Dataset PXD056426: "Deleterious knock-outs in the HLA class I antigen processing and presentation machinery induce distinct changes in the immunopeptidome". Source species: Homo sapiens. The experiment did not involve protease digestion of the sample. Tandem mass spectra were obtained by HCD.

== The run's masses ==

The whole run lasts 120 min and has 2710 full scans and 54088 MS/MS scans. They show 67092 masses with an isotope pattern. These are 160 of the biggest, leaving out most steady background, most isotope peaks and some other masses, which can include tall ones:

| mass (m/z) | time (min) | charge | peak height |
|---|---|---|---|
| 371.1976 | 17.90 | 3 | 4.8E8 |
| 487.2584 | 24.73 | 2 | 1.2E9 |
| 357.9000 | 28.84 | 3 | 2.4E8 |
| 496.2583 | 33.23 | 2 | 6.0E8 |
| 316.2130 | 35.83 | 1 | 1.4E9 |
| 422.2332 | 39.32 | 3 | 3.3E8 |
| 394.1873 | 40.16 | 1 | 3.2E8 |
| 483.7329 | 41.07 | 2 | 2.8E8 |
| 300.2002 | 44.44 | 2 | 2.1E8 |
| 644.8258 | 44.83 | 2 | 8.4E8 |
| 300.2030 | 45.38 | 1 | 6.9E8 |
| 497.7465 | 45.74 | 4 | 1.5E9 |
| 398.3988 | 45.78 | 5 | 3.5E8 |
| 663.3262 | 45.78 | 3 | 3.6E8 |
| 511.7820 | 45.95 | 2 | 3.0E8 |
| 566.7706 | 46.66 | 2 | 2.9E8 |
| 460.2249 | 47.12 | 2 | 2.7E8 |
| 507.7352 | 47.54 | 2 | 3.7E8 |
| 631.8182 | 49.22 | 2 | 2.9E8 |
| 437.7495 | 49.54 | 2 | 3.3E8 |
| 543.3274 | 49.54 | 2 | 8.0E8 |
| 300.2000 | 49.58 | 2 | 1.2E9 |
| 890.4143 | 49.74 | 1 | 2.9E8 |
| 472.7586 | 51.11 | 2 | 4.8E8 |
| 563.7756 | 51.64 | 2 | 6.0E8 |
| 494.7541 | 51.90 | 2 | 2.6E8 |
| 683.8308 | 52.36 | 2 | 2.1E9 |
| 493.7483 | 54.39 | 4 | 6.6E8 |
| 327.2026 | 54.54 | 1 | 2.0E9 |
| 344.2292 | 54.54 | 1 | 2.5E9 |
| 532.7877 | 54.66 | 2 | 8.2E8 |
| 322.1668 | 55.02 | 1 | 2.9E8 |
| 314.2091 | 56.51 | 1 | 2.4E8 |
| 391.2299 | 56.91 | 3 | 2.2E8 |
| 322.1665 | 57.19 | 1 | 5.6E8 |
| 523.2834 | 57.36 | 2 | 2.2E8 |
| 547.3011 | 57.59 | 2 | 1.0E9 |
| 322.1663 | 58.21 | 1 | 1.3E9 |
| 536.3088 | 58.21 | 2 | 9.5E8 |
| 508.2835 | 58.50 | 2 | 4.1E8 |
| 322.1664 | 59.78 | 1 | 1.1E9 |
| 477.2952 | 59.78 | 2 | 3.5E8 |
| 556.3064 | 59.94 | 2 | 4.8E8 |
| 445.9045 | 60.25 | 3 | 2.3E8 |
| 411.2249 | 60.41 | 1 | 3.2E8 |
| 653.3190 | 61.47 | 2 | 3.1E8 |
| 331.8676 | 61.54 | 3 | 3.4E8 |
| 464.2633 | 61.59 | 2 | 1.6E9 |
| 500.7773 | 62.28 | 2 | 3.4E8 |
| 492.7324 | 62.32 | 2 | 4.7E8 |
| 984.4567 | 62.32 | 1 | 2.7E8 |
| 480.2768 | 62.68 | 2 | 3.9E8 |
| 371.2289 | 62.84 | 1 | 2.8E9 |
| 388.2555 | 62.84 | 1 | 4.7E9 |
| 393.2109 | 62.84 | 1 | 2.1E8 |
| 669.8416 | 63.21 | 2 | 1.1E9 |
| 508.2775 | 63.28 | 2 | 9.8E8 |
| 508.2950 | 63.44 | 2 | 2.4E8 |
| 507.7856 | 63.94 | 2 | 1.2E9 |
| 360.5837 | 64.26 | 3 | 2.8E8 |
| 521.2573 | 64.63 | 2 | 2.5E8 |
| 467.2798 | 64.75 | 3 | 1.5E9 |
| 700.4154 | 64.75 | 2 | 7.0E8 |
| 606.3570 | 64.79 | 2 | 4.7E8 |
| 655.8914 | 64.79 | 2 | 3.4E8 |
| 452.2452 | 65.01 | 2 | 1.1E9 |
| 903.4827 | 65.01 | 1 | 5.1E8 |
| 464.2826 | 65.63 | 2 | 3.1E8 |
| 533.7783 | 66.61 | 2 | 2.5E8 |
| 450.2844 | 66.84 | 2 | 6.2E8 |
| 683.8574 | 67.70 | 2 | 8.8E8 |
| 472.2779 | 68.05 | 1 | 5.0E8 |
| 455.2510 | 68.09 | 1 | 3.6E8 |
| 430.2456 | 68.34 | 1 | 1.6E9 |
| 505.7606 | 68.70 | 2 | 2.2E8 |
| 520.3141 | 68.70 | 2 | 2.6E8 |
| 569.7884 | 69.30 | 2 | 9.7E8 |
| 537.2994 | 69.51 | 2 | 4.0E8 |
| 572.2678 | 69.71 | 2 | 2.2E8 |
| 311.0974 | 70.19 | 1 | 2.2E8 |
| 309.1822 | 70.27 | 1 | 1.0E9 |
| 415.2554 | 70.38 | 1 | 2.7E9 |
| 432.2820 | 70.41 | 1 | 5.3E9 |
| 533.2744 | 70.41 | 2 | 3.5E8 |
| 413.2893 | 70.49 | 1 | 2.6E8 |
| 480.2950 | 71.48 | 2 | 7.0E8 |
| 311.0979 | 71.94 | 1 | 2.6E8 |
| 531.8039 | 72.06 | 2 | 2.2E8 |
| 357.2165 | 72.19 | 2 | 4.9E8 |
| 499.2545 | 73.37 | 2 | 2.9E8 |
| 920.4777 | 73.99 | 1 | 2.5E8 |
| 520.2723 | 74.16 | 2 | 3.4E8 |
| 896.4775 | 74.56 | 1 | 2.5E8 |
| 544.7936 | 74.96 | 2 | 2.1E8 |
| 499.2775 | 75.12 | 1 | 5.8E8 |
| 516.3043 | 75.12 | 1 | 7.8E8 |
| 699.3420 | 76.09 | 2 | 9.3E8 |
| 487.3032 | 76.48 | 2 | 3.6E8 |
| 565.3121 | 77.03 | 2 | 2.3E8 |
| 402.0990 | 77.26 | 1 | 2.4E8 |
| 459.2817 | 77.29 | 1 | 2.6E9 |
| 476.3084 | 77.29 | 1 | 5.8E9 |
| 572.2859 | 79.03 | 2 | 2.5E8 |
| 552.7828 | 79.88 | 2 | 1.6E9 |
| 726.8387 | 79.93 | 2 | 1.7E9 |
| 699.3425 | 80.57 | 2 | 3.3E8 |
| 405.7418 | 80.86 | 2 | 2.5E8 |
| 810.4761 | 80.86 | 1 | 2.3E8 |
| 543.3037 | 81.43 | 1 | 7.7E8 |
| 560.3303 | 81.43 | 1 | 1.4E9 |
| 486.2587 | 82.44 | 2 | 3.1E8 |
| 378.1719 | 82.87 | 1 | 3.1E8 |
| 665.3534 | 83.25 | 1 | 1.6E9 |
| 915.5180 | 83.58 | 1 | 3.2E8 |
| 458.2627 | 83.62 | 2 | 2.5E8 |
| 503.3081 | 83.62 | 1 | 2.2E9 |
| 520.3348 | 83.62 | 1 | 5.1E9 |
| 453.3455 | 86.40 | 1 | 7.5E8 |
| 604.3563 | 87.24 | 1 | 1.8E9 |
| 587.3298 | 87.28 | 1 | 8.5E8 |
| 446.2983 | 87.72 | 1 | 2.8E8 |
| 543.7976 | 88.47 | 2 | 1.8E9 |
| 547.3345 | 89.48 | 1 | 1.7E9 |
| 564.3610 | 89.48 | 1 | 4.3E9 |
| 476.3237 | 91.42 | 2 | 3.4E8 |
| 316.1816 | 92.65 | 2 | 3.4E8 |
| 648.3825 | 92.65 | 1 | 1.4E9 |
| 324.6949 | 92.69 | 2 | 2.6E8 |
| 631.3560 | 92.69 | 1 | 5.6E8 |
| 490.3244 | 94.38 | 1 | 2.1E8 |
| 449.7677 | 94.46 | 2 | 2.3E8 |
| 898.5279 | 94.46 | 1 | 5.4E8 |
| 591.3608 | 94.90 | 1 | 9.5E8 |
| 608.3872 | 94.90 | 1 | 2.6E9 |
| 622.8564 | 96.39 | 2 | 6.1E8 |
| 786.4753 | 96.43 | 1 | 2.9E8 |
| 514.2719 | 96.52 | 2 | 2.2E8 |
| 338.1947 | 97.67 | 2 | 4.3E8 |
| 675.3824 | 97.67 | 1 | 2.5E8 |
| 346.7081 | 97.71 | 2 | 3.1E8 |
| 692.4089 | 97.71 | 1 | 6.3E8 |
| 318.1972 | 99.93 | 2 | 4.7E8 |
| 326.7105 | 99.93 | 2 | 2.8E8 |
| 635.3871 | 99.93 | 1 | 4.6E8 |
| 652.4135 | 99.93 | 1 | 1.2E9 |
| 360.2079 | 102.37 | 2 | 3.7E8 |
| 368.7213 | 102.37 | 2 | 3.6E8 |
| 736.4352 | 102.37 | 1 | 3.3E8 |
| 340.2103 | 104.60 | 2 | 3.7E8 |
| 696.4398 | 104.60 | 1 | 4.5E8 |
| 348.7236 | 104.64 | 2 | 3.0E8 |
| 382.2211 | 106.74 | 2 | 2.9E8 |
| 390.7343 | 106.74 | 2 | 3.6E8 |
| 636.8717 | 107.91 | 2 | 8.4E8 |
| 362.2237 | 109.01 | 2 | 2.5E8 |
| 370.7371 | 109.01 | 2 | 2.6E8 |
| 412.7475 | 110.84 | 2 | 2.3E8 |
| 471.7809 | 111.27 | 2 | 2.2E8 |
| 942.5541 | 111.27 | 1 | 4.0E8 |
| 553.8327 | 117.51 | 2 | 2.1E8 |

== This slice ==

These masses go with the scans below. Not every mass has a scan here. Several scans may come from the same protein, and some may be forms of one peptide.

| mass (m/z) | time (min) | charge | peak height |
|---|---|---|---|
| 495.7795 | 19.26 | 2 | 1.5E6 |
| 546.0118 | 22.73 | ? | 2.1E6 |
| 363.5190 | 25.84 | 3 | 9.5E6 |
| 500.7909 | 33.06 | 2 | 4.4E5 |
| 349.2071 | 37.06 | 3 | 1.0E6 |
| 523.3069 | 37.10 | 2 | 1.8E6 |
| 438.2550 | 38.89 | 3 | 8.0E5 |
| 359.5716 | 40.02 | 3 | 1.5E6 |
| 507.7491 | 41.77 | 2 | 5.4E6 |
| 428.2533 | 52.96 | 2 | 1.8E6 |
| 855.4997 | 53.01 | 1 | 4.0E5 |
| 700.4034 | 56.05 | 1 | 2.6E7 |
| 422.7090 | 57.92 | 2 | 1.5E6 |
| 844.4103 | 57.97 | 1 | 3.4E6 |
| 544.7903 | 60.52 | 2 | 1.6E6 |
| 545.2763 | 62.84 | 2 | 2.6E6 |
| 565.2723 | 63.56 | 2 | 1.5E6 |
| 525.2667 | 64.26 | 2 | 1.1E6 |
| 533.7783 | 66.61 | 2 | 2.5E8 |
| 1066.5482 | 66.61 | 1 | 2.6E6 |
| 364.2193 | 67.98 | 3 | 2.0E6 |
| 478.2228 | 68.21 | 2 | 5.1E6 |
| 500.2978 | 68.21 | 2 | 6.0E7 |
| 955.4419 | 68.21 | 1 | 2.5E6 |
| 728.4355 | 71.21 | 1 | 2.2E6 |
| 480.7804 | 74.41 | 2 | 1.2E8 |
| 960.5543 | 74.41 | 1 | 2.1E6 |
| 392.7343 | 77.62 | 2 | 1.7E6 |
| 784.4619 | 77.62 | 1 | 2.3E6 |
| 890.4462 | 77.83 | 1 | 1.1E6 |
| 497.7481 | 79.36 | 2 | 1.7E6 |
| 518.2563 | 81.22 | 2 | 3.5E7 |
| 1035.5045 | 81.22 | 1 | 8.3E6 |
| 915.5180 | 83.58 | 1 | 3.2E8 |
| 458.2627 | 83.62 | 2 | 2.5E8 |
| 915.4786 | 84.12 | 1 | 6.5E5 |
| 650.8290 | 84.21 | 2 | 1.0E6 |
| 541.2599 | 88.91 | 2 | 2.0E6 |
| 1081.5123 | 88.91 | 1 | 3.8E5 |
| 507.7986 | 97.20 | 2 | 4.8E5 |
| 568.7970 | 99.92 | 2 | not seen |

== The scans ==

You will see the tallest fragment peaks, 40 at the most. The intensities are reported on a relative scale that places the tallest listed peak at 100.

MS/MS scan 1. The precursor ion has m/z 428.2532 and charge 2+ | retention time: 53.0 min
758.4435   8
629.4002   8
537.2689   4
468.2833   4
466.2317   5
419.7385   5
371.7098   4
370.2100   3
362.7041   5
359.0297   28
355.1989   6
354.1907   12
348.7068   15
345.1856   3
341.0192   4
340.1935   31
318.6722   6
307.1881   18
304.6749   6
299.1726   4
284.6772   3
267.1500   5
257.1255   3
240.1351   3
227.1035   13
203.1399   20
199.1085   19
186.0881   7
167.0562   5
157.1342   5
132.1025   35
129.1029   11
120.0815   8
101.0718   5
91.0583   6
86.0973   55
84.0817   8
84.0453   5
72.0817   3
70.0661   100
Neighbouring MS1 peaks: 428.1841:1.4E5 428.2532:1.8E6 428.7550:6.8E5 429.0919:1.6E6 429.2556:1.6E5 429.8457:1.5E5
Proposed sequence: PEKLGQAL
Certainty: secure
Alternatives: -
Source protein: Vigilin (HDLBP, Q00341)
Marked peaks: 70.0661 P immonium | 84.0453 E-H2O immonium | 84.0817 K-NH3 immonium | 86.0973 L/I immonium | 101.0718 Q immonium | 132.1025 y1 | 186.0881 int GQ | 199.1085 a2 | 203.1399 y2 | 227.1035 b2 | 257.1255 int GQA | 299.1726 int LGQ | 318.6722 b6-NH3++ | 354.1907 b7-NH3++ | 355.1989 b3 | 362.7041 b7++ | 370.2100 y4-H2O | 419.7385 precursor-NH3++ | 468.2833 b4 | 629.4002 y6 | 758.4435 y7

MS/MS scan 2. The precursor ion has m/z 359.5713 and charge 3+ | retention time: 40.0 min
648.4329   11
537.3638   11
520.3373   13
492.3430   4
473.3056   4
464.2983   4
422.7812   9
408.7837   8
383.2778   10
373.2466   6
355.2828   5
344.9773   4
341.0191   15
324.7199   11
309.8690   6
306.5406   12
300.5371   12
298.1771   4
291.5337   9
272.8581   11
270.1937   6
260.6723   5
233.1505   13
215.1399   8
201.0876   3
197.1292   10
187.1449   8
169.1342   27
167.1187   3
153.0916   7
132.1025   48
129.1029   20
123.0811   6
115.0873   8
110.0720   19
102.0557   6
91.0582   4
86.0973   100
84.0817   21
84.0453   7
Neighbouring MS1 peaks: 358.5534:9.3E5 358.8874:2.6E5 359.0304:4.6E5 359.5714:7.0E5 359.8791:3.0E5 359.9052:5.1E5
Proposed sequence: RLLHKPVTL
Certainty: secure
Alternatives: -
Source protein: LON peptidase N-terminal domain and RING finger protein 2 (LONRF2, Q1L5Z9)
Marked peaks: 84.0817 K-NH3 immonium | 86.0973 L/I immonium | 110.0720 H immonium | 132.1025 y1 | 169.1342 int PV-CO | 197.1292 int PV | 215.1399 y2-H2O | 233.1505 y2 | 260.6723 b4++ | 270.1937 b2 | 298.1771 int PVT | 324.7199 b5++ | 355.2828 a3 | 373.2466 b6++ | 383.2778 b3 | 422.7812 b7++ | 464.2983 b8-H2O++ | 473.3056 b8++ | 492.3430 a4 | 520.3373 b4 | 648.4329 b5

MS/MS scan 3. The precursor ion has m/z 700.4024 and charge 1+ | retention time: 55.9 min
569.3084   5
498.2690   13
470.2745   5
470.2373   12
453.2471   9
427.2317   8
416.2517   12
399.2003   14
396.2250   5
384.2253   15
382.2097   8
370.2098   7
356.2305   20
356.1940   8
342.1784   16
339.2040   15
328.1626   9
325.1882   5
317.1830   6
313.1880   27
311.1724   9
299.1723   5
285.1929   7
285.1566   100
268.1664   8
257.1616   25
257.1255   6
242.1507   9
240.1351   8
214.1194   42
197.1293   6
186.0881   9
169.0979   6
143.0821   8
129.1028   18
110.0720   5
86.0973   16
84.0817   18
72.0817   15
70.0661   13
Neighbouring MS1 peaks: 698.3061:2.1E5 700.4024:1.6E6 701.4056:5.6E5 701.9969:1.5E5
Proposed sequence: AAAAVGGAL
Certainty: favoured
Alternatives: VGGAVGGLA (outside chance)
Source protein: Interferon alpha-inducible protein 27-like protein 2 (IFI27L2, Q9H2X8), if the peptide is right
Marked peaks, assuming the first: 72.0817 V immonium | 86.0973 L/I immonium | 143.0821 b2 | 186.0881 int GGA | 214.1194 b3 | 242.1507 y3-H2O | 257.1616 a4 | 285.1566 b4 | 299.1723 y4-H2O | 313.1880 int AAAV | 317.1830 y4 | 356.2305 a5 | 384.2253 b5 | 416.2517 y5 | 470.2745 a7 | 498.2690 b7 | 569.3084 b8

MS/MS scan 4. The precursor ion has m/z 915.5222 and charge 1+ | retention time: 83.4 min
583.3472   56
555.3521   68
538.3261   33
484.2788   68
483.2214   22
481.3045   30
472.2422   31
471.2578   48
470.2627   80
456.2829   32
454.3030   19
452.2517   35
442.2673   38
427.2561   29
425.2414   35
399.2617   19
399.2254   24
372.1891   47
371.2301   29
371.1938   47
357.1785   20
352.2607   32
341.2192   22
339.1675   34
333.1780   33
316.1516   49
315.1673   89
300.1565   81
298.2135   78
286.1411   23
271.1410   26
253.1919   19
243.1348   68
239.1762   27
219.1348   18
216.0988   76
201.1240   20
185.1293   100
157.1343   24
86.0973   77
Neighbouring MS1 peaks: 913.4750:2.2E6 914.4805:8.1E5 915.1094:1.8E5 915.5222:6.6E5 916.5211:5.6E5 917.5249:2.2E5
Proposed sequence: ALLEGVNTV
Certainty: secure
Alternatives: -
Source protein: Developmental pluripotency-associated protein 4 (DPPA4, Q7L190)
Marked peaks: 86.0973 L/I immonium | 157.1343 a2 | 185.1293 b2 | 201.1240 y2-H2O | 219.1348 y2 | 271.1410 int GVN | 286.1411 int EGV | 298.2135 b3 | 300.1565 int LEG | 315.1673 y3-H2O | 333.1780 y3 | 372.1891 int GVNT | 399.2254 int LEGV | 399.2617 a4 | 427.2561 b4 | 456.2829 a5 | 471.2578 y5-H2O | 472.2422 y5-NH3 | 484.2788 b5 | 555.3521 a6 | 583.3472 b6

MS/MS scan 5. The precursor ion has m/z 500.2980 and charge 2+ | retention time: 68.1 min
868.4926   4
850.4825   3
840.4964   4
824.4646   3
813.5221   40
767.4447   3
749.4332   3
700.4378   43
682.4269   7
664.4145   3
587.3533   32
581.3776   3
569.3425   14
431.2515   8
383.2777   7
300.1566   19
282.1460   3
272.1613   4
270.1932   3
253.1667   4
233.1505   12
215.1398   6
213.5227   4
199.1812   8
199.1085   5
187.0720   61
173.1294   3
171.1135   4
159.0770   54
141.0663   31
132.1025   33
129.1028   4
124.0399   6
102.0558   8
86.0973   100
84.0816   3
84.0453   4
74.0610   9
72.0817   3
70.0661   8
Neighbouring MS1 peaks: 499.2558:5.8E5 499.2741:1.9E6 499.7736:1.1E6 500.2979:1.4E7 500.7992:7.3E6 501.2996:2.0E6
Proposed sequence: GELIRPTTL
Certainty: secure
Alternatives: -
Source protein: E3 SUMO-protein ligase PIAS3 (PIAS3, Q9Y6X2)
Marked peaks: 70.0661 P immonium | 74.0610 T immonium | 84.0453 E-H2O immonium | 86.0973 L/I immonium | 102.0558 E immonium | 132.1025 y1 | 159.0770 a2 | 171.1135 int PT-CO | 187.0720 b2 | 199.1085 int PT | 215.1398 y2-H2O | 233.1505 y2 | 270.1932 int IR | 272.1613 a3 | 282.1460 b3-H2O | 300.1566 b3 | 383.2777 int LIR | 431.2515 y4 | 569.3425 b5 | 587.3533 y5 | 682.4269 y6-H2O | 700.4378 y6 | 749.4332 b7-H2O | 767.4447 b7 | 813.5221 y7 | 840.4964 a8 | 850.4825 b8-H2O | 868.4926 b8

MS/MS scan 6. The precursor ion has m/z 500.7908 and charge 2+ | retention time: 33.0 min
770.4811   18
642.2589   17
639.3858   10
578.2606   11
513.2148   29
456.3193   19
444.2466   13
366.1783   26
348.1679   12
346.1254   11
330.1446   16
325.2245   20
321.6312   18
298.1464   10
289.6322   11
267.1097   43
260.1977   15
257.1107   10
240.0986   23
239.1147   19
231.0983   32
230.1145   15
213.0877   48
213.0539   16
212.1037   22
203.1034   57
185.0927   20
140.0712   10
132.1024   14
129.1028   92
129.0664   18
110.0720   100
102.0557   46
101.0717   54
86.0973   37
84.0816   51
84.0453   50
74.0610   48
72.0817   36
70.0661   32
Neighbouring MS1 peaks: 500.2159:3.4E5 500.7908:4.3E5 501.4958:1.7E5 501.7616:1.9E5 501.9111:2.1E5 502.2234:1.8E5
Proposed sequence: TEDAKPVKI
Certainty: secure
Alternatives: -
Source protein: STAGA complex 65 subunit gamma (SUPT7L, O94864)
Marked peaks: 70.0661 P immonium | 72.0817 V immonium | 74.0610 a1 | 84.0453 E-H2O immonium | 84.0816 K-NH3 immonium | 86.0973 L/I immonium | 102.0557 E immonium | 132.1024 y1 | 203.1034 a2 | 213.0877 b2-H2O | 231.0983 b2 | 260.1977 y2 | 325.2245 int KPV | 346.1254 b3 | 456.3193 y4 | 770.4811 y7

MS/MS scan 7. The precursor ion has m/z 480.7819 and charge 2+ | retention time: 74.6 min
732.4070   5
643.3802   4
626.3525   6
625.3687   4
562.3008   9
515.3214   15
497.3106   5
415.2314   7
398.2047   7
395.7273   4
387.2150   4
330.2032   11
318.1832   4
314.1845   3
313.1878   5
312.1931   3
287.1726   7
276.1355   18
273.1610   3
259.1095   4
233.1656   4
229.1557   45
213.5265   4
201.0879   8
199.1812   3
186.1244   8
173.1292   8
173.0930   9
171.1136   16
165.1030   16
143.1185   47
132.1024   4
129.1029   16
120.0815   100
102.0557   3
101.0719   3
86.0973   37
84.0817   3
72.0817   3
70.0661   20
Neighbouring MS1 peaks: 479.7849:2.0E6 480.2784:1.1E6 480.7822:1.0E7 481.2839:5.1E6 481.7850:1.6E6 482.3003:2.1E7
Proposed sequence: GLFQGKTPL
Certainty: secure
Alternatives: -
Source protein: Targeting protein for Xklp2 (TPX2, Q9ULW0)
Marked peaks: 70.0661 P immonium | 84.0817 K-NH3 immonium | 86.0973 L/I immonium | 101.0719 Q immonium | 120.0815 F immonium | 132.1024 y1 | 143.1185 a2 | 171.1136 b2 | 186.1244 int GK | 229.1557 y2 | 276.1355 int FQ | 287.1726 int GKT | 312.1931 y3-H2O | 313.1878 y6-H2O++ | 314.1845 int QGK | 318.1832 b3 | 330.2032 y3 | 387.2150 y7-NH3++ | 395.7273 y7++ | 415.2314 b8++ | 497.3106 y5-H2O | 515.3214 y5 | 625.3687 y6-H2O | 626.3525 y6-NH3 | 643.3802 y6 | 732.4070 b7

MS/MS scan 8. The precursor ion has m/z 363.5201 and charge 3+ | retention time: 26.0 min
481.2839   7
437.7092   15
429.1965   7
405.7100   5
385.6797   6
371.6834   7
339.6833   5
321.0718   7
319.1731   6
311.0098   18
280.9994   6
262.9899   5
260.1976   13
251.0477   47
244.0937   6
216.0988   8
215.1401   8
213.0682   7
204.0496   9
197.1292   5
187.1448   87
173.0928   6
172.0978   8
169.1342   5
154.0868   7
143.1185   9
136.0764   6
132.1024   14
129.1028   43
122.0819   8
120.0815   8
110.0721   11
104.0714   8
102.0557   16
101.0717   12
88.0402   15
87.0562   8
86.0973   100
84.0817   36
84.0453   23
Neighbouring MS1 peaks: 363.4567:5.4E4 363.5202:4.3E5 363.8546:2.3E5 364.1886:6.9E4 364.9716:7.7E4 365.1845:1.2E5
Proposed sequence: TLNEM[Oxidation]SHKL
Certainty: favoured
Alternatives: TINETHNFL (outside chance)
Source protein: Magnesium transporter NIPA2 (NIPA2, Q8N8Q9), if the peptide is right
Marked peaks, assuming the first: 84.0453 E-H2O immonium | 84.0817 K-NH3 immonium | 86.0973 L/I immonium | 87.0562 N immonium | 102.0557 E immonium | 110.0721 H immonium | 132.1024 y1 | 187.1448 a2 | 197.1292 b2-H2O | 215.1401 b2 | 216.0988 int NE-CO | 244.0937 int NE | 260.1976 y2 | 371.6834 y6-H2O++ | 405.7100 y7-CH4SO++ | 429.1965 y7-NH3++ | 437.7092 y7++

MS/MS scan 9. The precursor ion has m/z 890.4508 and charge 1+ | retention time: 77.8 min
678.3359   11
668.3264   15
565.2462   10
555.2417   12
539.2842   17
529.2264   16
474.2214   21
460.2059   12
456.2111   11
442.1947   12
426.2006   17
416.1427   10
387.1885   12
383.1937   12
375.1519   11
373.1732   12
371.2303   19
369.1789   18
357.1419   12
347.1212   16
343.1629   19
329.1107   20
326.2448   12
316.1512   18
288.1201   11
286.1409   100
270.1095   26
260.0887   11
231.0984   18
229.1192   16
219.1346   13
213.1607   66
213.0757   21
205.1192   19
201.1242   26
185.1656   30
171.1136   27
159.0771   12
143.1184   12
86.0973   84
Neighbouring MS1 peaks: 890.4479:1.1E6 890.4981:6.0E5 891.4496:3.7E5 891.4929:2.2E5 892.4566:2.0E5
Proposed sequence: GLDLGTESV
Certainty: probable
Alternatives: TEGVGELSV (outside chance)
Source protein: TOM1-like protein 2 (TOM1L2, Q6ZVM7)
Marked peaks, assuming the first: 86.0973 L/I immonium | 143.1184 a2 | 171.1136 b2 | 205.1192 y2 | 270.1095 int GTE-H2O | 286.1409 b3 | 288.1201 int GTE | 316.1512 y3-H2O | 375.1519 int GTES | 387.1885 int DLGT | 474.2214 y5-H2O | 539.2842 b6-H2O | 668.3264 b7-H2O

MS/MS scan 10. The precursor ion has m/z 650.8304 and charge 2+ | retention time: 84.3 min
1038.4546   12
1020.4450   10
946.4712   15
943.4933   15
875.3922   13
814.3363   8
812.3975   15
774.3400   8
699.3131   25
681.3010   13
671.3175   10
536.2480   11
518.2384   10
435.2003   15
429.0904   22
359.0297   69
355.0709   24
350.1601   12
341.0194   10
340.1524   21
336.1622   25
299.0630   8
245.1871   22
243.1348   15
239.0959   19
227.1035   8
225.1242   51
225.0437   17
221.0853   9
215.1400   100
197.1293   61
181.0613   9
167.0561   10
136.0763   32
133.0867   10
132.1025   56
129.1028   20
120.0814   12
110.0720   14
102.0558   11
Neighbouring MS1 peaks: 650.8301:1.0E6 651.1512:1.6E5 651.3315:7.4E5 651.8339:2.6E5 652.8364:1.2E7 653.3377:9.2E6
Proposed sequence: ELDPEAHTYIL
Certainty: probable
Alternatives: -
Source protein: Melanoma-associated antigen E1 (MAGEE1, Q9HCI5)
Marked peaks: 102.0558 a1 | 110.0720 H immonium | 132.1025 y1 | 136.0763 Y immonium | 215.1400 a2 | 225.1242 b2-H2O | 227.1035 int PE | 243.1348 b2 | 245.1871 y2 | 340.1524 b3-H2O | 435.2003 int PEAH | 536.2480 int PEAHT | 699.3131 int PEAHTY | 774.3400 b7-H2O | 875.3922 b8-H2O | 943.4933 y8 | 1038.4546 b9-H2O

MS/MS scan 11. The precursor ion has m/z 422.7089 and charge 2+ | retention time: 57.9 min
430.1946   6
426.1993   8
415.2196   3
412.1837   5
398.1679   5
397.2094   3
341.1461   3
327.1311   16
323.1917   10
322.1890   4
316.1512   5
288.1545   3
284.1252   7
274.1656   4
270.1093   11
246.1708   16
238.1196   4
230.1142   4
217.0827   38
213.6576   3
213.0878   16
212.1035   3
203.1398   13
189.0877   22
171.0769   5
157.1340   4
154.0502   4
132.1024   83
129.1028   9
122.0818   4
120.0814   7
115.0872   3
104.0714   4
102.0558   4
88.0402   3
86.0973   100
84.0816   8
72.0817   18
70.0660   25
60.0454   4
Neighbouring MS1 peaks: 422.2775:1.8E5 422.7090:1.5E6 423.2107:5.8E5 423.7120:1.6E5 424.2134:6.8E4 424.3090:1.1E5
Proposed sequence: SEVGGPDAL
Certainty: secure
Alternatives: -
Source protein: Isoleucine--tRNA ligase, mitochondrial (IARS2, Q9NSE4)
Marked peaks: 60.0454 a1 | 70.0660 P immonium | 72.0817 V immonium | 86.0973 L/I immonium | 88.0402 D immonium | 102.0558 E immonium | 132.1024 y1 | 189.0877 a2 | 203.1398 y2 | 212.1035 int GGP | 213.0878 int PD | 217.0827 b2 | 270.1093 int GPD | 284.1252 int PDA | 288.1545 a3 | 316.1512 b3 | 327.1311 int GGPD | 341.1461 int GPDA | 397.2094 y4-H2O | 412.1837 b5-H2O | 415.2196 y4 | 430.1946 b5

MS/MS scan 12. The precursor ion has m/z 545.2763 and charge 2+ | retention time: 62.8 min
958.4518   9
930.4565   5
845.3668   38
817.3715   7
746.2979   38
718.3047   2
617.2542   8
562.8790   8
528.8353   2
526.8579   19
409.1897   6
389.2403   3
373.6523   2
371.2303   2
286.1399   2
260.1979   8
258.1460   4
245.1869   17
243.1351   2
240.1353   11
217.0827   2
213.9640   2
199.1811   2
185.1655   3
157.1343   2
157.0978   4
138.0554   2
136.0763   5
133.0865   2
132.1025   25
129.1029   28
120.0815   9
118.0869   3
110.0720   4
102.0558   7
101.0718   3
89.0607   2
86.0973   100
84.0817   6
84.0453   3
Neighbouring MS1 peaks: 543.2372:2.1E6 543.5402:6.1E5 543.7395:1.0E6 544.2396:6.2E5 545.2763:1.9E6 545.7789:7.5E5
Proposed sequence: SEREDEVLL
Certainty: secure
Alternatives: -
Source protein: Diphosphoinositol polyphosphate phosphohydrolase 3-alpha (NUDT10, Q8NFP7) (or a close relative)
Marked peaks: 84.0453 E-H2O immonium | 86.0973 L/I immonium | 102.0558 E immonium | 132.1025 y1 | 217.0827 b2 | 245.1869 y2 | 373.6523 b6++ | 617.2542 b5 | 718.3047 a6 | 746.2979 b6 | 817.3715 a7 | 845.3668 b7 | 930.4565 a8 | 958.4518 b8

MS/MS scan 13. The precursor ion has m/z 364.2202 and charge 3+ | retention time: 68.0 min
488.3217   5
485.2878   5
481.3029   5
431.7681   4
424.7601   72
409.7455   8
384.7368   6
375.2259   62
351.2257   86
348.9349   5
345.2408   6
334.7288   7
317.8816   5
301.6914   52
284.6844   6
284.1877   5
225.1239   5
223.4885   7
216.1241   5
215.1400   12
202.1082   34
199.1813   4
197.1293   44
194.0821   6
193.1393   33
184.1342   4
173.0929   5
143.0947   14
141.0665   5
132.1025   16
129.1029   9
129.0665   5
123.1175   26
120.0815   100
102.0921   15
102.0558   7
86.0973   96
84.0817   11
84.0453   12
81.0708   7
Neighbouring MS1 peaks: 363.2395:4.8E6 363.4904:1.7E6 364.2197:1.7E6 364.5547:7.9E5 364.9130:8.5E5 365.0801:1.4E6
Proposed sequence: ELFGRTIRV
Certainty: secure
Alternatives: -
Source protein: Peptidyl-prolyl cis-trans isomerase E (PPIE, Q9UNP9)
Marked peaks: 84.0453 E-H2O immonium | 86.0973 L/I immonium | 102.0558 a1 | 120.0815 F immonium | 215.1400 a2 | 225.1239 b2-H2O | 351.2257 y6++ | 424.7601 y7++ | 481.3029 y8++ | 488.3217 y4

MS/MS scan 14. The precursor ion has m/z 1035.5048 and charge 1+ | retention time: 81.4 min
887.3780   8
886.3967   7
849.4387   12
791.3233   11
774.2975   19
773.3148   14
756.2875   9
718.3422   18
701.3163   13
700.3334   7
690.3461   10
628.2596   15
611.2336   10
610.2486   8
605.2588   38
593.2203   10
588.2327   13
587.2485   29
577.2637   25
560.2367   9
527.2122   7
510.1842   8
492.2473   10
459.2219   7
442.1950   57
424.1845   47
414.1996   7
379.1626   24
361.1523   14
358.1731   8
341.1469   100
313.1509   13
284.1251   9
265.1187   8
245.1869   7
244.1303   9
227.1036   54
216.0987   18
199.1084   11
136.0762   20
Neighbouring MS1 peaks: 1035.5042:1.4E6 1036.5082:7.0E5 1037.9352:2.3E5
Proposed sequence: GEPENTYIL
Certainty: secure
Alternatives: -
Source protein: Dynein light chain Tctex-type protein 2B (DYNLT2B, Q8WW35)
Marked peaks: 136.0762 Y immonium | 245.1869 y2 | 284.1251 b3 | 341.1469 int PEN | 361.1523 int NTY-H2O | 379.1626 int NTY | 442.1950 int PENT | 492.2473 int NTYI | 510.1842 b5-NH3 | 527.2122 b5 | 605.2588 int PENTY | 610.2486 b6-H2O | 611.2336 b6-NH3 | 628.2596 b6 | 718.3422 int PENTYI | 773.3148 b7-H2O | 774.2975 b7-NH3 | 791.3233 b7 | 849.4387 y7 | 886.3967 b8-H2O | 887.3780 b8-NH3

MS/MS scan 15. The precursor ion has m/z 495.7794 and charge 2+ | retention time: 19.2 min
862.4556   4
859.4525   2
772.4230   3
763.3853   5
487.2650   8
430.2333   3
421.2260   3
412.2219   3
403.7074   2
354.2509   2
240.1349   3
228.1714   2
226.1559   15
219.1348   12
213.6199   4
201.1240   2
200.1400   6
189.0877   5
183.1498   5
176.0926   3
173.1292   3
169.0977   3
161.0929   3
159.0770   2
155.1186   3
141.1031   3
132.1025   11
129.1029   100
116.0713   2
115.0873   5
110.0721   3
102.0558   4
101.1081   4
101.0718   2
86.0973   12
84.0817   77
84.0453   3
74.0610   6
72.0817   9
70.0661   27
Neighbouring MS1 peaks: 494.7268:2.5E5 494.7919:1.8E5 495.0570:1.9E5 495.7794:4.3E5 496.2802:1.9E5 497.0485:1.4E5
Proposed sequence: KVEKGETSL
Certainty: favoured
Alternatives: KVEEAKSSL (outside chance); KVESAKESL (outside chance)
Source protein: Developmental pluripotency-associated protein 4 (DPPA4, Q7L190), if the peptide is right
Marked peaks, assuming the first: 72.0817 V immonium | 74.0610 T immonium | 84.0453 E-H2O immonium | 84.0817 K-NH3 immonium | 86.0973 L/I immonium | 101.1081 a1 | 102.0558 E immonium | 132.1025 y1 | 201.1240 y2-H2O | 219.1348 y2 | 228.1714 b2 | 421.2260 b8-H2O++ | 430.2333 b8++ | 487.2650 precursor-NH3++ | 763.3853 y7 | 772.4230 b7 | 859.4525 b8 | 862.4556 y8

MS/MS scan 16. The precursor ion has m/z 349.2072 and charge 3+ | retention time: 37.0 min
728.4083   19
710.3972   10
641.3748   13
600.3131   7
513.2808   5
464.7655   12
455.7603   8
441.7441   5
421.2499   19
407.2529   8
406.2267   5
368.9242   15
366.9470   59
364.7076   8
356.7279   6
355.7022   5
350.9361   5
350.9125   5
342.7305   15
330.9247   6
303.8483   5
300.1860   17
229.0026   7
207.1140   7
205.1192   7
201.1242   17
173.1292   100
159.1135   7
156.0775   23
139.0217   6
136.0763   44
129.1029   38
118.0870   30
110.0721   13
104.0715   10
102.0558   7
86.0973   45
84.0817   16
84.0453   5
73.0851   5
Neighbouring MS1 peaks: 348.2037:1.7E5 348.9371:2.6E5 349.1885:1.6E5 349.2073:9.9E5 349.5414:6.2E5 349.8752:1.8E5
Proposed sequence: SLKNRIESV
Certainty: secure
Alternatives: -
Source protein: Rho GTPase-activating protein 11A (ARHGAP11A, Q6P4F7)
Marked peaks: 84.0453 E-H2O immonium | 84.0817 K-NH3 immonium | 86.0973 L/I immonium | 102.0558 E immonium | 118.0870 y1 | 173.1292 a2 | 201.1242 b2 | 205.1192 y2 | 300.1860 b5++ | 356.7279 b6++ | 421.2499 b7++ | 455.7603 b8-H2O++ | 464.7655 b8++ | 513.2808 int NRIE

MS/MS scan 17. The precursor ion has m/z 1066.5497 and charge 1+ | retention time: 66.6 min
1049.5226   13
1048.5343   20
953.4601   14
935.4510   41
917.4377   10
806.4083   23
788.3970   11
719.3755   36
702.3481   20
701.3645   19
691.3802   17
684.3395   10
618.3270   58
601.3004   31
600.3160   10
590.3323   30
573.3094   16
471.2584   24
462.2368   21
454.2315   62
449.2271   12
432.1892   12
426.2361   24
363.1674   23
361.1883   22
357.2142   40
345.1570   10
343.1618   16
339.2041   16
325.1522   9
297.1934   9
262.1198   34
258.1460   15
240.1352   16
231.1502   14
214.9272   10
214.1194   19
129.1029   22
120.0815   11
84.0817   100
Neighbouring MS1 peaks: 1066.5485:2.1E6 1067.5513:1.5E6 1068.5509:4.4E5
Proposed sequence: KEVNFTSEL
Certainty: secure
Alternatives: -
Source protein: Targeting protein for Xklp2 (TPX2, Q9ULW0)
Marked peaks: 84.0817 K-NH3 immonium | 120.0815 F immonium | 214.1194 int VN | 258.1460 b2 | 262.1198 int NF | 325.1522 int EVN-H2O | 343.1618 int EVN | 345.1570 int NFT-H2O | 357.2142 b3 | 361.1883 int VNF | 363.1674 int NFT | 449.2271 y4 | 454.2315 b4-NH3 | 462.2368 int VNFT | 471.2584 b4 | 590.3323 a5 | 600.3160 b5-H2O | 601.3004 b5-NH3 | 618.3270 b5 | 691.3802 a6 | 701.3645 b6-H2O | 702.3481 b6-NH3 | 719.3755 b6 | 788.3970 b7-H2O | 806.4083 b7 | 917.4377 b8-H2O | 935.4510 b8 | 1048.5343 precursor-H2O | 1049.5226 precursor-NH3

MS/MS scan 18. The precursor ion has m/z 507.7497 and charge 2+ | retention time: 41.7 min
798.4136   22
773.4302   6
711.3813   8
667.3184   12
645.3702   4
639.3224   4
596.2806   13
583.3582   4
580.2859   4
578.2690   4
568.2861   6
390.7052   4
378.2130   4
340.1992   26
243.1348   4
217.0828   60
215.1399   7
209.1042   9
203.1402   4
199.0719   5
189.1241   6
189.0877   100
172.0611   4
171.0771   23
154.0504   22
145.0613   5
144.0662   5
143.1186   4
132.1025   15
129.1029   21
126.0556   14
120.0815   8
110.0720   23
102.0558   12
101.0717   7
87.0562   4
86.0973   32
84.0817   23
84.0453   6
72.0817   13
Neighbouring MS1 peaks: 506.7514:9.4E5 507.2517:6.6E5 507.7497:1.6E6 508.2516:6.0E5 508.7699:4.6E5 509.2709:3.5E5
Proposed sequence: SESGSNLHAL
Certainty: secure
Alternatives: -
Source protein: Rho GTPase-activating protein 11A (ARHGAP11A, Q6P4F7)
Marked peaks: 84.0453 E-H2O immonium | 86.0973 L/I immonium | 87.0562 N immonium | 102.0558 E immonium | 110.0720 H immonium | 132.1025 y1 | 145.0613 int SG | 189.0877 a2 | 199.0719 b2-H2O | 203.1402 y2 | 209.1042 int HA | 217.0828 b2 | 340.1992 y3 | 390.7052 y8-H2O++ | 711.3813 y7 | 798.4136 y8

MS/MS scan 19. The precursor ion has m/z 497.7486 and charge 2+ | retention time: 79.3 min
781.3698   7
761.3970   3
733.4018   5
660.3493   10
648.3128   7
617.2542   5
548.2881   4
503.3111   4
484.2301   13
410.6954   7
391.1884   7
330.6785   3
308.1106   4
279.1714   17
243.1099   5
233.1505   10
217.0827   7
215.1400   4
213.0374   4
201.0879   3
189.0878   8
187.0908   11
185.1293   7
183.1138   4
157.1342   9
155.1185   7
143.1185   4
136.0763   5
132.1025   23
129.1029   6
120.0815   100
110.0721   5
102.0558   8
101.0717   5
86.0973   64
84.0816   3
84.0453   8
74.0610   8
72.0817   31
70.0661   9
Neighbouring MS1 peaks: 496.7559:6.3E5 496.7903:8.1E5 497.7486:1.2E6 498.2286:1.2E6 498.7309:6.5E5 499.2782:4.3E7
Proposed sequence: SESANQVFL
Certainty: secure
Alternatives: -
Source protein: Ribosomal protein S6 kinase beta-1 (RPS6KB1, P23443)
Marked peaks: 72.0817 V immonium | 84.0453 E-H2O immonium | 86.0973 L/I immonium | 101.0717 Q immonium | 102.0558 E immonium | 120.0815 F immonium | 132.1025 y1 | 189.0878 a2 | 217.0827 b2 | 243.1099 int NQ | 279.1714 y2 | 617.2542 b6 | 761.3970 y7-NH3

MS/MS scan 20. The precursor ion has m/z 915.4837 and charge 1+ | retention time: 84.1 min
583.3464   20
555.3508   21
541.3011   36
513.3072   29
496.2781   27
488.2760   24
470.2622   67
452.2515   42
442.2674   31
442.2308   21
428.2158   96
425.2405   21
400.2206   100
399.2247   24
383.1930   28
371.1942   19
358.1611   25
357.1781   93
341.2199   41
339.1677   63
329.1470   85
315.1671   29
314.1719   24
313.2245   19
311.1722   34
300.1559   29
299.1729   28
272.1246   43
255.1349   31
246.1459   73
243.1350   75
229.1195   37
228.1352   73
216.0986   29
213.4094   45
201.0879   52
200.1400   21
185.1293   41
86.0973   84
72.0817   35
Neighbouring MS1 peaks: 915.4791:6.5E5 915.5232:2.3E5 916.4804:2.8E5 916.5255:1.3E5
Proposed sequence: GELGALENL
Certainty: probable
Alternatives: -
Source protein: Putative protein FAM90A2P (FAM90A2P, Q658T7) (or a close relative)
Marked peaks: 86.0973 L/I immonium | 228.1352 y2-H2O | 246.1459 y2 | 300.1559 b3 | 314.1719 int ALE | 339.1677 b4-H2O | 357.1781 b4 | 371.1942 int ELGA | 400.2206 a5 | 428.2158 b5 | 470.2622 y4-H2O | 488.2760 y4 | 513.3072 a6 | 541.3011 b6

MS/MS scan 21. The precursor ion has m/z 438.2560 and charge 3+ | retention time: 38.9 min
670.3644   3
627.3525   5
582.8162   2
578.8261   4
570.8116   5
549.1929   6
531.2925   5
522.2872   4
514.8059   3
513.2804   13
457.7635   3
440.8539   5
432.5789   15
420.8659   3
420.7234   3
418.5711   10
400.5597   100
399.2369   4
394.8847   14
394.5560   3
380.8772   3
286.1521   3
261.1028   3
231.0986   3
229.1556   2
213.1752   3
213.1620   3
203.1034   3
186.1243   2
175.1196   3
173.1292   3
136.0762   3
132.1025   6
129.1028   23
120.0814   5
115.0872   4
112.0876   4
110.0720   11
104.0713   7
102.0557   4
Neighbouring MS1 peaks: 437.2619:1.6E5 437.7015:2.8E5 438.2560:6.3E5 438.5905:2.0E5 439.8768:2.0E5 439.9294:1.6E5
Proposed sequence: REINIRNERL
Certainty: secure
Alternatives: -
Source protein: Jerky protein homolog-like (JRKL, Q9Y4A0)
Marked peaks: 102.0557 E immonium | 112.0876 R-NH3 immonium | 132.1025 y1 | 286.1521 b2 | 399.2369 b3 | 432.5789 precursor-NH3+++ | 457.7635 y7++ | 513.2804 b4 | 531.2925 y4 | 578.8261 y9++ | 582.8162 b9-NH3++ | 670.3644 y5-NH3

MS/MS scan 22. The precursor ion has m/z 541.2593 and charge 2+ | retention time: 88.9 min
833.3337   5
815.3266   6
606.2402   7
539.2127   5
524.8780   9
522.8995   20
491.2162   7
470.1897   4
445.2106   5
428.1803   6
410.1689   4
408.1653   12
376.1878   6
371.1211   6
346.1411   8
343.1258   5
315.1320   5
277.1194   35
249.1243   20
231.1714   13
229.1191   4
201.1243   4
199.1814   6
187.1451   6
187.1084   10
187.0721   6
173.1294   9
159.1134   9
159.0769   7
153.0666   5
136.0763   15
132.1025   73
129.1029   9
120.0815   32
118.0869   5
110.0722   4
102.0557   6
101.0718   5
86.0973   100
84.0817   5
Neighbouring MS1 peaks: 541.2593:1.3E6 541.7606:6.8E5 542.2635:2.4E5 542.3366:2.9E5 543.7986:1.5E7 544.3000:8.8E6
Proposed sequence: FEVDDGTSVL
Certainty: secure
Alternatives: -
Source protein: DNA replication complex GINS protein PSF1 (GINS1, Q14691)
Marked peaks: 86.0973 L/I immonium | 102.0557 E immonium | 120.0815 F immonium | 132.1025 y1 | 159.0769 int GT | 159.1134 int SV-CO | 187.1084 int SV | 201.1243 int EV-CO | 229.1191 int EV | 231.1714 y2 | 249.1243 a2 | 277.1194 b2 | 376.1878 b3 | 491.2162 b4 | 606.2402 b5 | 833.3337 b8-H2O

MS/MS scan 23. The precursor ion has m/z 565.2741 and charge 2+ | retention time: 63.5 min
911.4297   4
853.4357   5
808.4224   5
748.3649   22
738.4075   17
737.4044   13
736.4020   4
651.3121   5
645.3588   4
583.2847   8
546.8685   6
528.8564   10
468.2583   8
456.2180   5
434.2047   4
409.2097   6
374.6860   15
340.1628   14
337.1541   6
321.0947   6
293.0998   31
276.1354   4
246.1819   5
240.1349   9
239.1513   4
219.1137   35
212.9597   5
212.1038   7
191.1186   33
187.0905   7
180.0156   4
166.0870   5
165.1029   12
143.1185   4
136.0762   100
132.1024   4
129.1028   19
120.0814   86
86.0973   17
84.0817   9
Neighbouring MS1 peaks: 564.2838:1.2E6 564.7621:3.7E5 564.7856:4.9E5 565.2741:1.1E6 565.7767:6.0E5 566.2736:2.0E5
Proposed sequence: FAYPNQKDF
Certainty: secure
Alternatives: -
Source protein: Developmental pluripotency-associated protein 4 (DPPA4, Q7L190)
Marked peaks: 84.0817 K-NH3 immonium | 120.0814 F immonium | 136.0762 Y immonium | 166.0870 y1 | 191.1186 a2 | 212.1038 int PN | 219.1137 b2 | 340.1628 int PNQ | 374.6860 y6++ | 409.2097 y3 | 456.2180 y7++ | 468.2583 int PNQK | 583.2847 int PNQKD | 651.3121 y5 | 748.3649 y6 | 911.4297 y7

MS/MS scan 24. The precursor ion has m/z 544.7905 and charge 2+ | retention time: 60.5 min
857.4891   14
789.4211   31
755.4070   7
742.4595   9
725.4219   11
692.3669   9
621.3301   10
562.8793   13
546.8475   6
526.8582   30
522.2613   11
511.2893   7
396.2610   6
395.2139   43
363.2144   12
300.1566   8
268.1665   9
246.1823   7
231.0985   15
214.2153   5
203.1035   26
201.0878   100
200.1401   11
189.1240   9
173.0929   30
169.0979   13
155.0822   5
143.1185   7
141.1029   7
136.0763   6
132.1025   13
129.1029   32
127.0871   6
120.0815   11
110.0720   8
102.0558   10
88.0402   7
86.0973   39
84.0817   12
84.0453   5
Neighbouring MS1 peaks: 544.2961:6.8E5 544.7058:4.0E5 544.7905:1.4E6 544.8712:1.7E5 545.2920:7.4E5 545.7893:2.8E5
Proposed sequence: AEVPAVKDM[Oxidation]L
Certainty: secure
Alternatives: -
Source protein: T-complex protein 1 subunit theta (CCT8, P50990)
Marked peaks: 84.0453 E-H2O immonium | 84.0817 K-NH3 immonium | 86.0973 L/I immonium | 88.0402 D immonium | 102.0558 E immonium | 132.1025 y1 | 141.1029 int PA-CO | 169.0979 int PA | 173.0929 a2 | 201.0878 b2 | 268.1665 int VPA | 300.1566 b3 | 363.2144 y7-CH4SO++ | 395.2139 y7++ | 396.2610 int PAVK | 511.2893 int PAVKD | 522.2613 y4 | 621.3301 y5 | 692.3669 y6 | 725.4219 y7-CH4SO | 789.4211 y7

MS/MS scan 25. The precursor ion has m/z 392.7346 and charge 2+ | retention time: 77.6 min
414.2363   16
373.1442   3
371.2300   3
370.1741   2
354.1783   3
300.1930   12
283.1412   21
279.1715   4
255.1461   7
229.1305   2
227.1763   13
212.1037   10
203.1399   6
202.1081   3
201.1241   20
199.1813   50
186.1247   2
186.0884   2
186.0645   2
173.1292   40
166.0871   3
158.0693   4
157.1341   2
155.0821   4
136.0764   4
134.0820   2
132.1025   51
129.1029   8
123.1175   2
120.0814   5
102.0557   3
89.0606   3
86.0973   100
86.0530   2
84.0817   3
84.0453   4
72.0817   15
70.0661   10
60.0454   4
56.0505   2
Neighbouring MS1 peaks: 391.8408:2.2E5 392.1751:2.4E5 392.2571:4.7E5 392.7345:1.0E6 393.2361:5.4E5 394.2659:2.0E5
Proposed sequence: SIVAPGGAL
Certainty: probable
Alternatives: LSVNPAAL (outside chance)
Source protein: E3 SUMO-protein ligase PIAS3 (PIAS3, Q9Y6X2)
Marked peaks, assuming the first: 60.0454 a1 | 70.0661 P immonium | 72.0817 V immonium | 86.0973 L/I immonium | 132.1025 y1 | 155.0821 int PG | 173.1292 a2 | 186.0884 int GGA | 201.1241 b2 | 203.1399 y2 | 212.1037 int PGG | 283.1412 int APGG | 300.1930 b3 | 371.2300 b4 | 414.2363 y5

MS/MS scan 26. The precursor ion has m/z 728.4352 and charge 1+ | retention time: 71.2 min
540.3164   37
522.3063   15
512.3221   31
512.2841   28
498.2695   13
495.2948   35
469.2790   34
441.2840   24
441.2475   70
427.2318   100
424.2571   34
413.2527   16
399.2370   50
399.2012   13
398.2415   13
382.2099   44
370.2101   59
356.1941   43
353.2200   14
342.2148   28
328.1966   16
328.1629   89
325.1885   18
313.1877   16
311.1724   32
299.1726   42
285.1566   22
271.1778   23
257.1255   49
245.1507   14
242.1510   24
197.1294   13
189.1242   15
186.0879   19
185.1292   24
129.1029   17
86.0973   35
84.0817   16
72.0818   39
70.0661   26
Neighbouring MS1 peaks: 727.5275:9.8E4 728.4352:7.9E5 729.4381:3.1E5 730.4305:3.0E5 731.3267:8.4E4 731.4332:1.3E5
Proposed sequence: LAGGVAAAV
Certainty: favoured
Alternatives: AAVGGALAV (outside chance)
Marked peaks, assuming the first: 72.0818 V immonium | 86.0973 L/I immonium | 185.1292 b2 | 186.0879 int AGG | 189.1242 y2 | 242.1510 b3 | 271.1778 a4 | 285.1566 int AGGV | 299.1726 b4 | 313.1877 y4-H2O | 398.2415 b5 | 441.2840 a6 | 469.2790 b6 | 512.3221 a7 | 522.3063 b7-H2O | 540.3164 b7

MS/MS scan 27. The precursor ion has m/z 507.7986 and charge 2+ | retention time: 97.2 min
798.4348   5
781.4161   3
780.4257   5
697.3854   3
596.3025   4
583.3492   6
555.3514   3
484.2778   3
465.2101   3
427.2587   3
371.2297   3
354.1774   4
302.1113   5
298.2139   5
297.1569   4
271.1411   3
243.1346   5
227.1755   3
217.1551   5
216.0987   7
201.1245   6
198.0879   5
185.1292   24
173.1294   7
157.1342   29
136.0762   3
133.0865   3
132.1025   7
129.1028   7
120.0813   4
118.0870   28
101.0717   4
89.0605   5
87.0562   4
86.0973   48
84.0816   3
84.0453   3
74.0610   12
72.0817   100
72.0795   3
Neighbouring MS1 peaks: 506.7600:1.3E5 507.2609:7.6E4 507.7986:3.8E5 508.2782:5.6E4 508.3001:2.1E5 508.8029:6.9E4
Relative to scan 4, this peptide measures about 99.07 Da heavier. Recurring here: that scan's b2, b3, b4, b5 and b6.
Proposed sequence: ALLEGVNTVV
Certainty: secure
Alternatives: -
Source protein: Developmental pluripotency-associated protein 4 (DPPA4, Q7L190)
Marked peaks: 72.0817 V immonium | 74.0610 T immonium | 84.0453 E-H2O immonium | 86.0973 L/I immonium | 87.0562 N immonium | 118.0870 y1 | 157.1342 a2 | 173.1294 int TV-CO | 185.1292 b2 | 198.0879 int NT-H2O | 201.1245 int TV | 216.0987 int NT | 217.1551 y2 | 227.1755 int LL | 243.1346 int LE | 271.1411 int GVN | 298.2139 b3 | 427.2587 b4 | 484.2778 b5 | 555.3514 a6 | 583.3492 b6 | 697.3854 b7 | 780.4257 b8-H2O | 781.4161 b8-NH3 | 798.4348 b8

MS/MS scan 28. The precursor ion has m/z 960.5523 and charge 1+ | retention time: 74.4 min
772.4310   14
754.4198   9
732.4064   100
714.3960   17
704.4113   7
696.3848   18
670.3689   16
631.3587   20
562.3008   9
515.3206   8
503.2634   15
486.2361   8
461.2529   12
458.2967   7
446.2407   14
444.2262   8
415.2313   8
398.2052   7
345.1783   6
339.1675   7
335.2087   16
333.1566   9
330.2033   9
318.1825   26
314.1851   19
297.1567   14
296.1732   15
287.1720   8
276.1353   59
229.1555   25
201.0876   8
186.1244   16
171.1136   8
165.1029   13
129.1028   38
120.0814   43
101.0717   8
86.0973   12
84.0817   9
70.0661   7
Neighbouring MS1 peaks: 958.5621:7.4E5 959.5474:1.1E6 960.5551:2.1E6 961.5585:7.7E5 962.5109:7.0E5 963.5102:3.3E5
The same neutral mass as scan 7, at another charge and at about the same time. Shared peaks include that scan's b2, b3, b7, y2, y3 and y5.
Proposed sequence: GLFQGKTPL
Certainty: probable
Alternatives: -
Source protein: Targeting protein for Xklp2 (TPX2, Q9ULW0)
Marked peaks: 70.0661 P immonium | 84.0817 K-NH3 immonium | 86.0973 L/I immonium | 101.0717 Q immonium | 120.0814 F immonium | 171.1136 b2 | 186.1244 int GK | 229.1555 y2 | 276.1353 int FQ | 287.1720 int GKT | 314.1851 int QGK | 318.1825 b3 | 330.2033 y3 | 333.1566 int FQG | 415.2313 int QGKT | 446.2407 b4 | 458.2967 y4 | 461.2529 int FQGK | 486.2361 b5-NH3 | 503.2634 b5 | 515.3206 y5 | 631.3587 b6 | 704.4113 a7 | 714.3960 b7-H2O | 732.4064 b7 | 772.4310 y7-H2O

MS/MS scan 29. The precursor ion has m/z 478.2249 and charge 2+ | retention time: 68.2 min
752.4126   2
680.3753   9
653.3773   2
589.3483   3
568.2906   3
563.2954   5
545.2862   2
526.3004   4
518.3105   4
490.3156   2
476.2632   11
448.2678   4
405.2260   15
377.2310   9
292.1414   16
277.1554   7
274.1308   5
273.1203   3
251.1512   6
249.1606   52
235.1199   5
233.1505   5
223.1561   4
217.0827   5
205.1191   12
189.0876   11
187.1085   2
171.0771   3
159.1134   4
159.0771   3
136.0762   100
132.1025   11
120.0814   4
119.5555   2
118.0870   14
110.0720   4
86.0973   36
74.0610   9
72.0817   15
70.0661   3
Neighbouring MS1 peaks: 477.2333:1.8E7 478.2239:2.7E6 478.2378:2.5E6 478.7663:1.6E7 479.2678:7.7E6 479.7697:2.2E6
Proposed sequence: SEGNTFSTL
Certainty: favoured
Alternatives: -
Source protein: Nuclear pore membrane glycoprotein 210 (NUP210, Q8TEM1), if the peptide is right
Marked peaks: 74.0610 T immonium | 86.0973 L/I immonium | 120.0814 F immonium | 132.1025 y1 | 189.0876 a2 | 217.0827 b2 | 233.1505 y2 | 568.2906 y5

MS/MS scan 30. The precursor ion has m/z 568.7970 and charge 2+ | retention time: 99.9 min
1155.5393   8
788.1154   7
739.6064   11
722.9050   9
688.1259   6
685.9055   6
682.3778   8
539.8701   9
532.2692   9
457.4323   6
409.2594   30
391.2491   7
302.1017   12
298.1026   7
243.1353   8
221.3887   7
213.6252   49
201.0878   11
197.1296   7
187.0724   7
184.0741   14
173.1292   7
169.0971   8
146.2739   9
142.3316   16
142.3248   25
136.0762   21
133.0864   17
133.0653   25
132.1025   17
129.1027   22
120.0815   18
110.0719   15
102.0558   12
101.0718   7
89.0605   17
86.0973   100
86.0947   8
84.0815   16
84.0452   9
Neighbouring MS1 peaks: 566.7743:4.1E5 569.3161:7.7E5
Proposed sequence: none found

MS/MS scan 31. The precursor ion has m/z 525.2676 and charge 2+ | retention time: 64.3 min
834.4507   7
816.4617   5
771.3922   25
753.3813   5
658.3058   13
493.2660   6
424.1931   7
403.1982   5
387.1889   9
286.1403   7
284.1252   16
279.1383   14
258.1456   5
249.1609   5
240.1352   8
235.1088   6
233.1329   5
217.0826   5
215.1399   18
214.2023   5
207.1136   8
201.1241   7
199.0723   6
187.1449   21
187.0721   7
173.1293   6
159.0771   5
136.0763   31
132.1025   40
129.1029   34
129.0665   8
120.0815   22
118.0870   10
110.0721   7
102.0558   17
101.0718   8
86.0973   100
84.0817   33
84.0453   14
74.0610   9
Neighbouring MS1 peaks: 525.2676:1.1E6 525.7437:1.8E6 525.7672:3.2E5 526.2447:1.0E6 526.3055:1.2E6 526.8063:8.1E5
Proposed sequence: KEVEDGLM[Oxidation]L
Certainty: secure
Alternatives: -
Source protein: Germinal-center associated nuclear protein (MCM3AP, O60318)
Marked peaks: 84.0453 E-H2O immonium | 84.0817 K-NH3 immonium | 86.0973 L/I immonium | 102.0558 E immonium | 132.1025 y1 | 215.1399 y2-CH4SO | 240.1352 b2-H2O | 258.1456 b2 | 279.1383 y2 | 286.1403 int DGL | 493.2660 precursor-CH4SO++ | 658.3058 b6 | 753.3813 b7-H2O | 771.3922 b7

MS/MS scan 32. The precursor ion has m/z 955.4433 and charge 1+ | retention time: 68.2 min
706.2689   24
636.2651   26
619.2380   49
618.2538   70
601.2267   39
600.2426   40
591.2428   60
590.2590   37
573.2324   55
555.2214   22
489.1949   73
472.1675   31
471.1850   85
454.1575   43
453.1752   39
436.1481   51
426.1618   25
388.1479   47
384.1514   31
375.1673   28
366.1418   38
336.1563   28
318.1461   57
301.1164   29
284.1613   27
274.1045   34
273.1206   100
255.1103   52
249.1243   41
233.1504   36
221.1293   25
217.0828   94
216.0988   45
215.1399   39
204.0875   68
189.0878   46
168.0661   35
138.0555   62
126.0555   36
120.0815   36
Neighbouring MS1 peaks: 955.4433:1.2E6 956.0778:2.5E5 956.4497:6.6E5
Proposed sequence: SEGNTFSTL
Certainty: secure
Alternatives: -
Source protein: Nuclear pore membrane glycoprotein 210 (NUP210, Q8TEM1)
Marked peaks: 120.0815 F immonium | 189.0878 a2 | 215.1399 y2-H2O | 217.0828 b2 | 233.1504 y2 | 255.1103 int GNT-H2O | 273.1206 int GNT | 274.1045 b3 | 301.1164 int EGN | 318.1461 int TFS-H2O | 336.1563 int TFS | 388.1479 b4 | 471.1850 b5-H2O | 472.1675 b5-NH3 | 489.1949 b5 | 618.2538 b6-H2O | 619.2380 b6-NH3 | 636.2651 b6 | 706.2689 b7-NH3

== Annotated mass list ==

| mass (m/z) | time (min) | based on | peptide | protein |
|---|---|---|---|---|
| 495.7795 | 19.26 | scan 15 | KVEKGETSL (uncertain) | DPPA4, if the peptide is right |
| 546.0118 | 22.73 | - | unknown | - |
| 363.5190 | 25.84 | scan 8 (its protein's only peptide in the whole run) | TLNEM[Oxidation]SHKL (uncertain) | NIPA2, if the peptide is right (rests on one peptide) |
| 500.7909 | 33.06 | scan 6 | TEDAKPVKI | SUPT7L |
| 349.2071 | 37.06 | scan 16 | SLKNRIESV | ARHGAP11A |
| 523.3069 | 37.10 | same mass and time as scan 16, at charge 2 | SLKNRIESV | ARHGAP11A |
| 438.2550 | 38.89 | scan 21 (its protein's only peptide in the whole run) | REINIRNERL | JRKL (rests on one peptide) |
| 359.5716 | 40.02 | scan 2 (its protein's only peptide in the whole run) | RLLHKPVTL | LONRF2 (rests on one peptide) |
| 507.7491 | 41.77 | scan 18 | SESGSNLHAL | ARHGAP11A |
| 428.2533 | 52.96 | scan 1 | PEKLGQAL | HDLBP |
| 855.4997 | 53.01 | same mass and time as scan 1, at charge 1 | PEKLGQAL | HDLBP |
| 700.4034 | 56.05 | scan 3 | AAAAVGGAL (uncertain) | IFI27L2, if the peptide is right |
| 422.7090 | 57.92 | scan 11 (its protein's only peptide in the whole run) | SEVGGPDAL | IARS2 (rests on one peptide) |
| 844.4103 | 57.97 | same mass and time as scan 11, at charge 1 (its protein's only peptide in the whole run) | SEVGGPDAL | IARS2 (rests on one peptide) |
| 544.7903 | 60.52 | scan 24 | AEVPAVKDM[Oxidation]L | CCT8 |
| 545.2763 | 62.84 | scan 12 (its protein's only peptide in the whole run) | SEREDEVLL | NUDT10 (or a close relative) (rests on one peptide) |
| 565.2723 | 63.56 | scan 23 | FAYPNQKDF | DPPA4 |
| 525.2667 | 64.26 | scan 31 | KEVEDGLM[Oxidation]L | MCM3AP |
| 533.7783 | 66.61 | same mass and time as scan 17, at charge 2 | KEVNFTSEL | TPX2 |
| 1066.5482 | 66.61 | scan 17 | KEVNFTSEL | TPX2 |
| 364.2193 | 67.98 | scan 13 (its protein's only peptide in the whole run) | ELFGRTIRV | PPIE (rests on one peptide) |
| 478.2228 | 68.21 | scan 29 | SEGNTFSTL (uncertain) | NUP210, if the peptide is right |
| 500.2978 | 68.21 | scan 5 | GELIRPTTL | PIAS3 |
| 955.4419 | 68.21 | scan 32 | SEGNTFSTL | NUP210 |
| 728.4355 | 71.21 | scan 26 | LAGGVAAAV (uncertain) | - |
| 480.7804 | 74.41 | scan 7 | GLFQGKTPL | TPX2 |
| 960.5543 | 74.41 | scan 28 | GLFQGKTPL | TPX2 |
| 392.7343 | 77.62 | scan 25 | SIVAPGGAL | PIAS3 |
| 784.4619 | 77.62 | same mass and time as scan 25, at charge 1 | SIVAPGGAL | PIAS3 |
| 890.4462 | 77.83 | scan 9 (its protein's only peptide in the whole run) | GLDLGTESV | TOM1L2 (rests on one peptide) |
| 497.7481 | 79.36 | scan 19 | SESANQVFL | RPS6KB1 |
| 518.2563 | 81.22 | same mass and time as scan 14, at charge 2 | GEPENTYIL | DYNLT2B |
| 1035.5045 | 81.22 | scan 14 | GEPENTYIL | DYNLT2B |
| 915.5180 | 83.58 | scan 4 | ALLEGVNTV | DPPA4 |
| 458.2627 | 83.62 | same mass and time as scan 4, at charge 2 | ALLEGVNTV | DPPA4 |
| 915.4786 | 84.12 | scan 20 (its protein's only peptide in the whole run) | GELGALENL | FAM90A2P (or a close relative) (rests on one peptide) |
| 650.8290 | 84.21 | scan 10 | ELDPEAHTYIL | MAGEE1 |
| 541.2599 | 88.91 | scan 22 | FEVDDGTSVL | GINS1 |
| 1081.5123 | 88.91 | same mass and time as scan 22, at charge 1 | FEVDDGTSVL | GINS1 |
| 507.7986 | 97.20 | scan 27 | ALLEGVNTVV | DPPA4 |
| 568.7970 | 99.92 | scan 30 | unknown | - |

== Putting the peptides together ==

- Scans 4, 23 and 27: 3 peptides of Developmental pluripotency-associated protein 4 (DPPA4, Q7L190). These scans cover residues 124-132 and 184-193 of its 304 residues. Scan 15 may belong here too.
- Scans 5 and 25: 2 peptides of E3 SUMO-protein ligase PIAS3 (PIAS3, Q9Y6X2). These scans cover residues 139-147 and 595-603 of its 628 residues.
- Scans 7, 17 and 28: 2 peptides of Targeting protein for Xklp2 (TPX2, Q9ULW0). These scans cover residues 53-61 and 279-287 of its 747 residues.
- Scans 16 and 18: 2 peptides of Rho GTPase-activating protein 11A (ARHGAP11A, Q6P4F7). These scans cover residues 469-477 and 604-613 of its 1023 residues.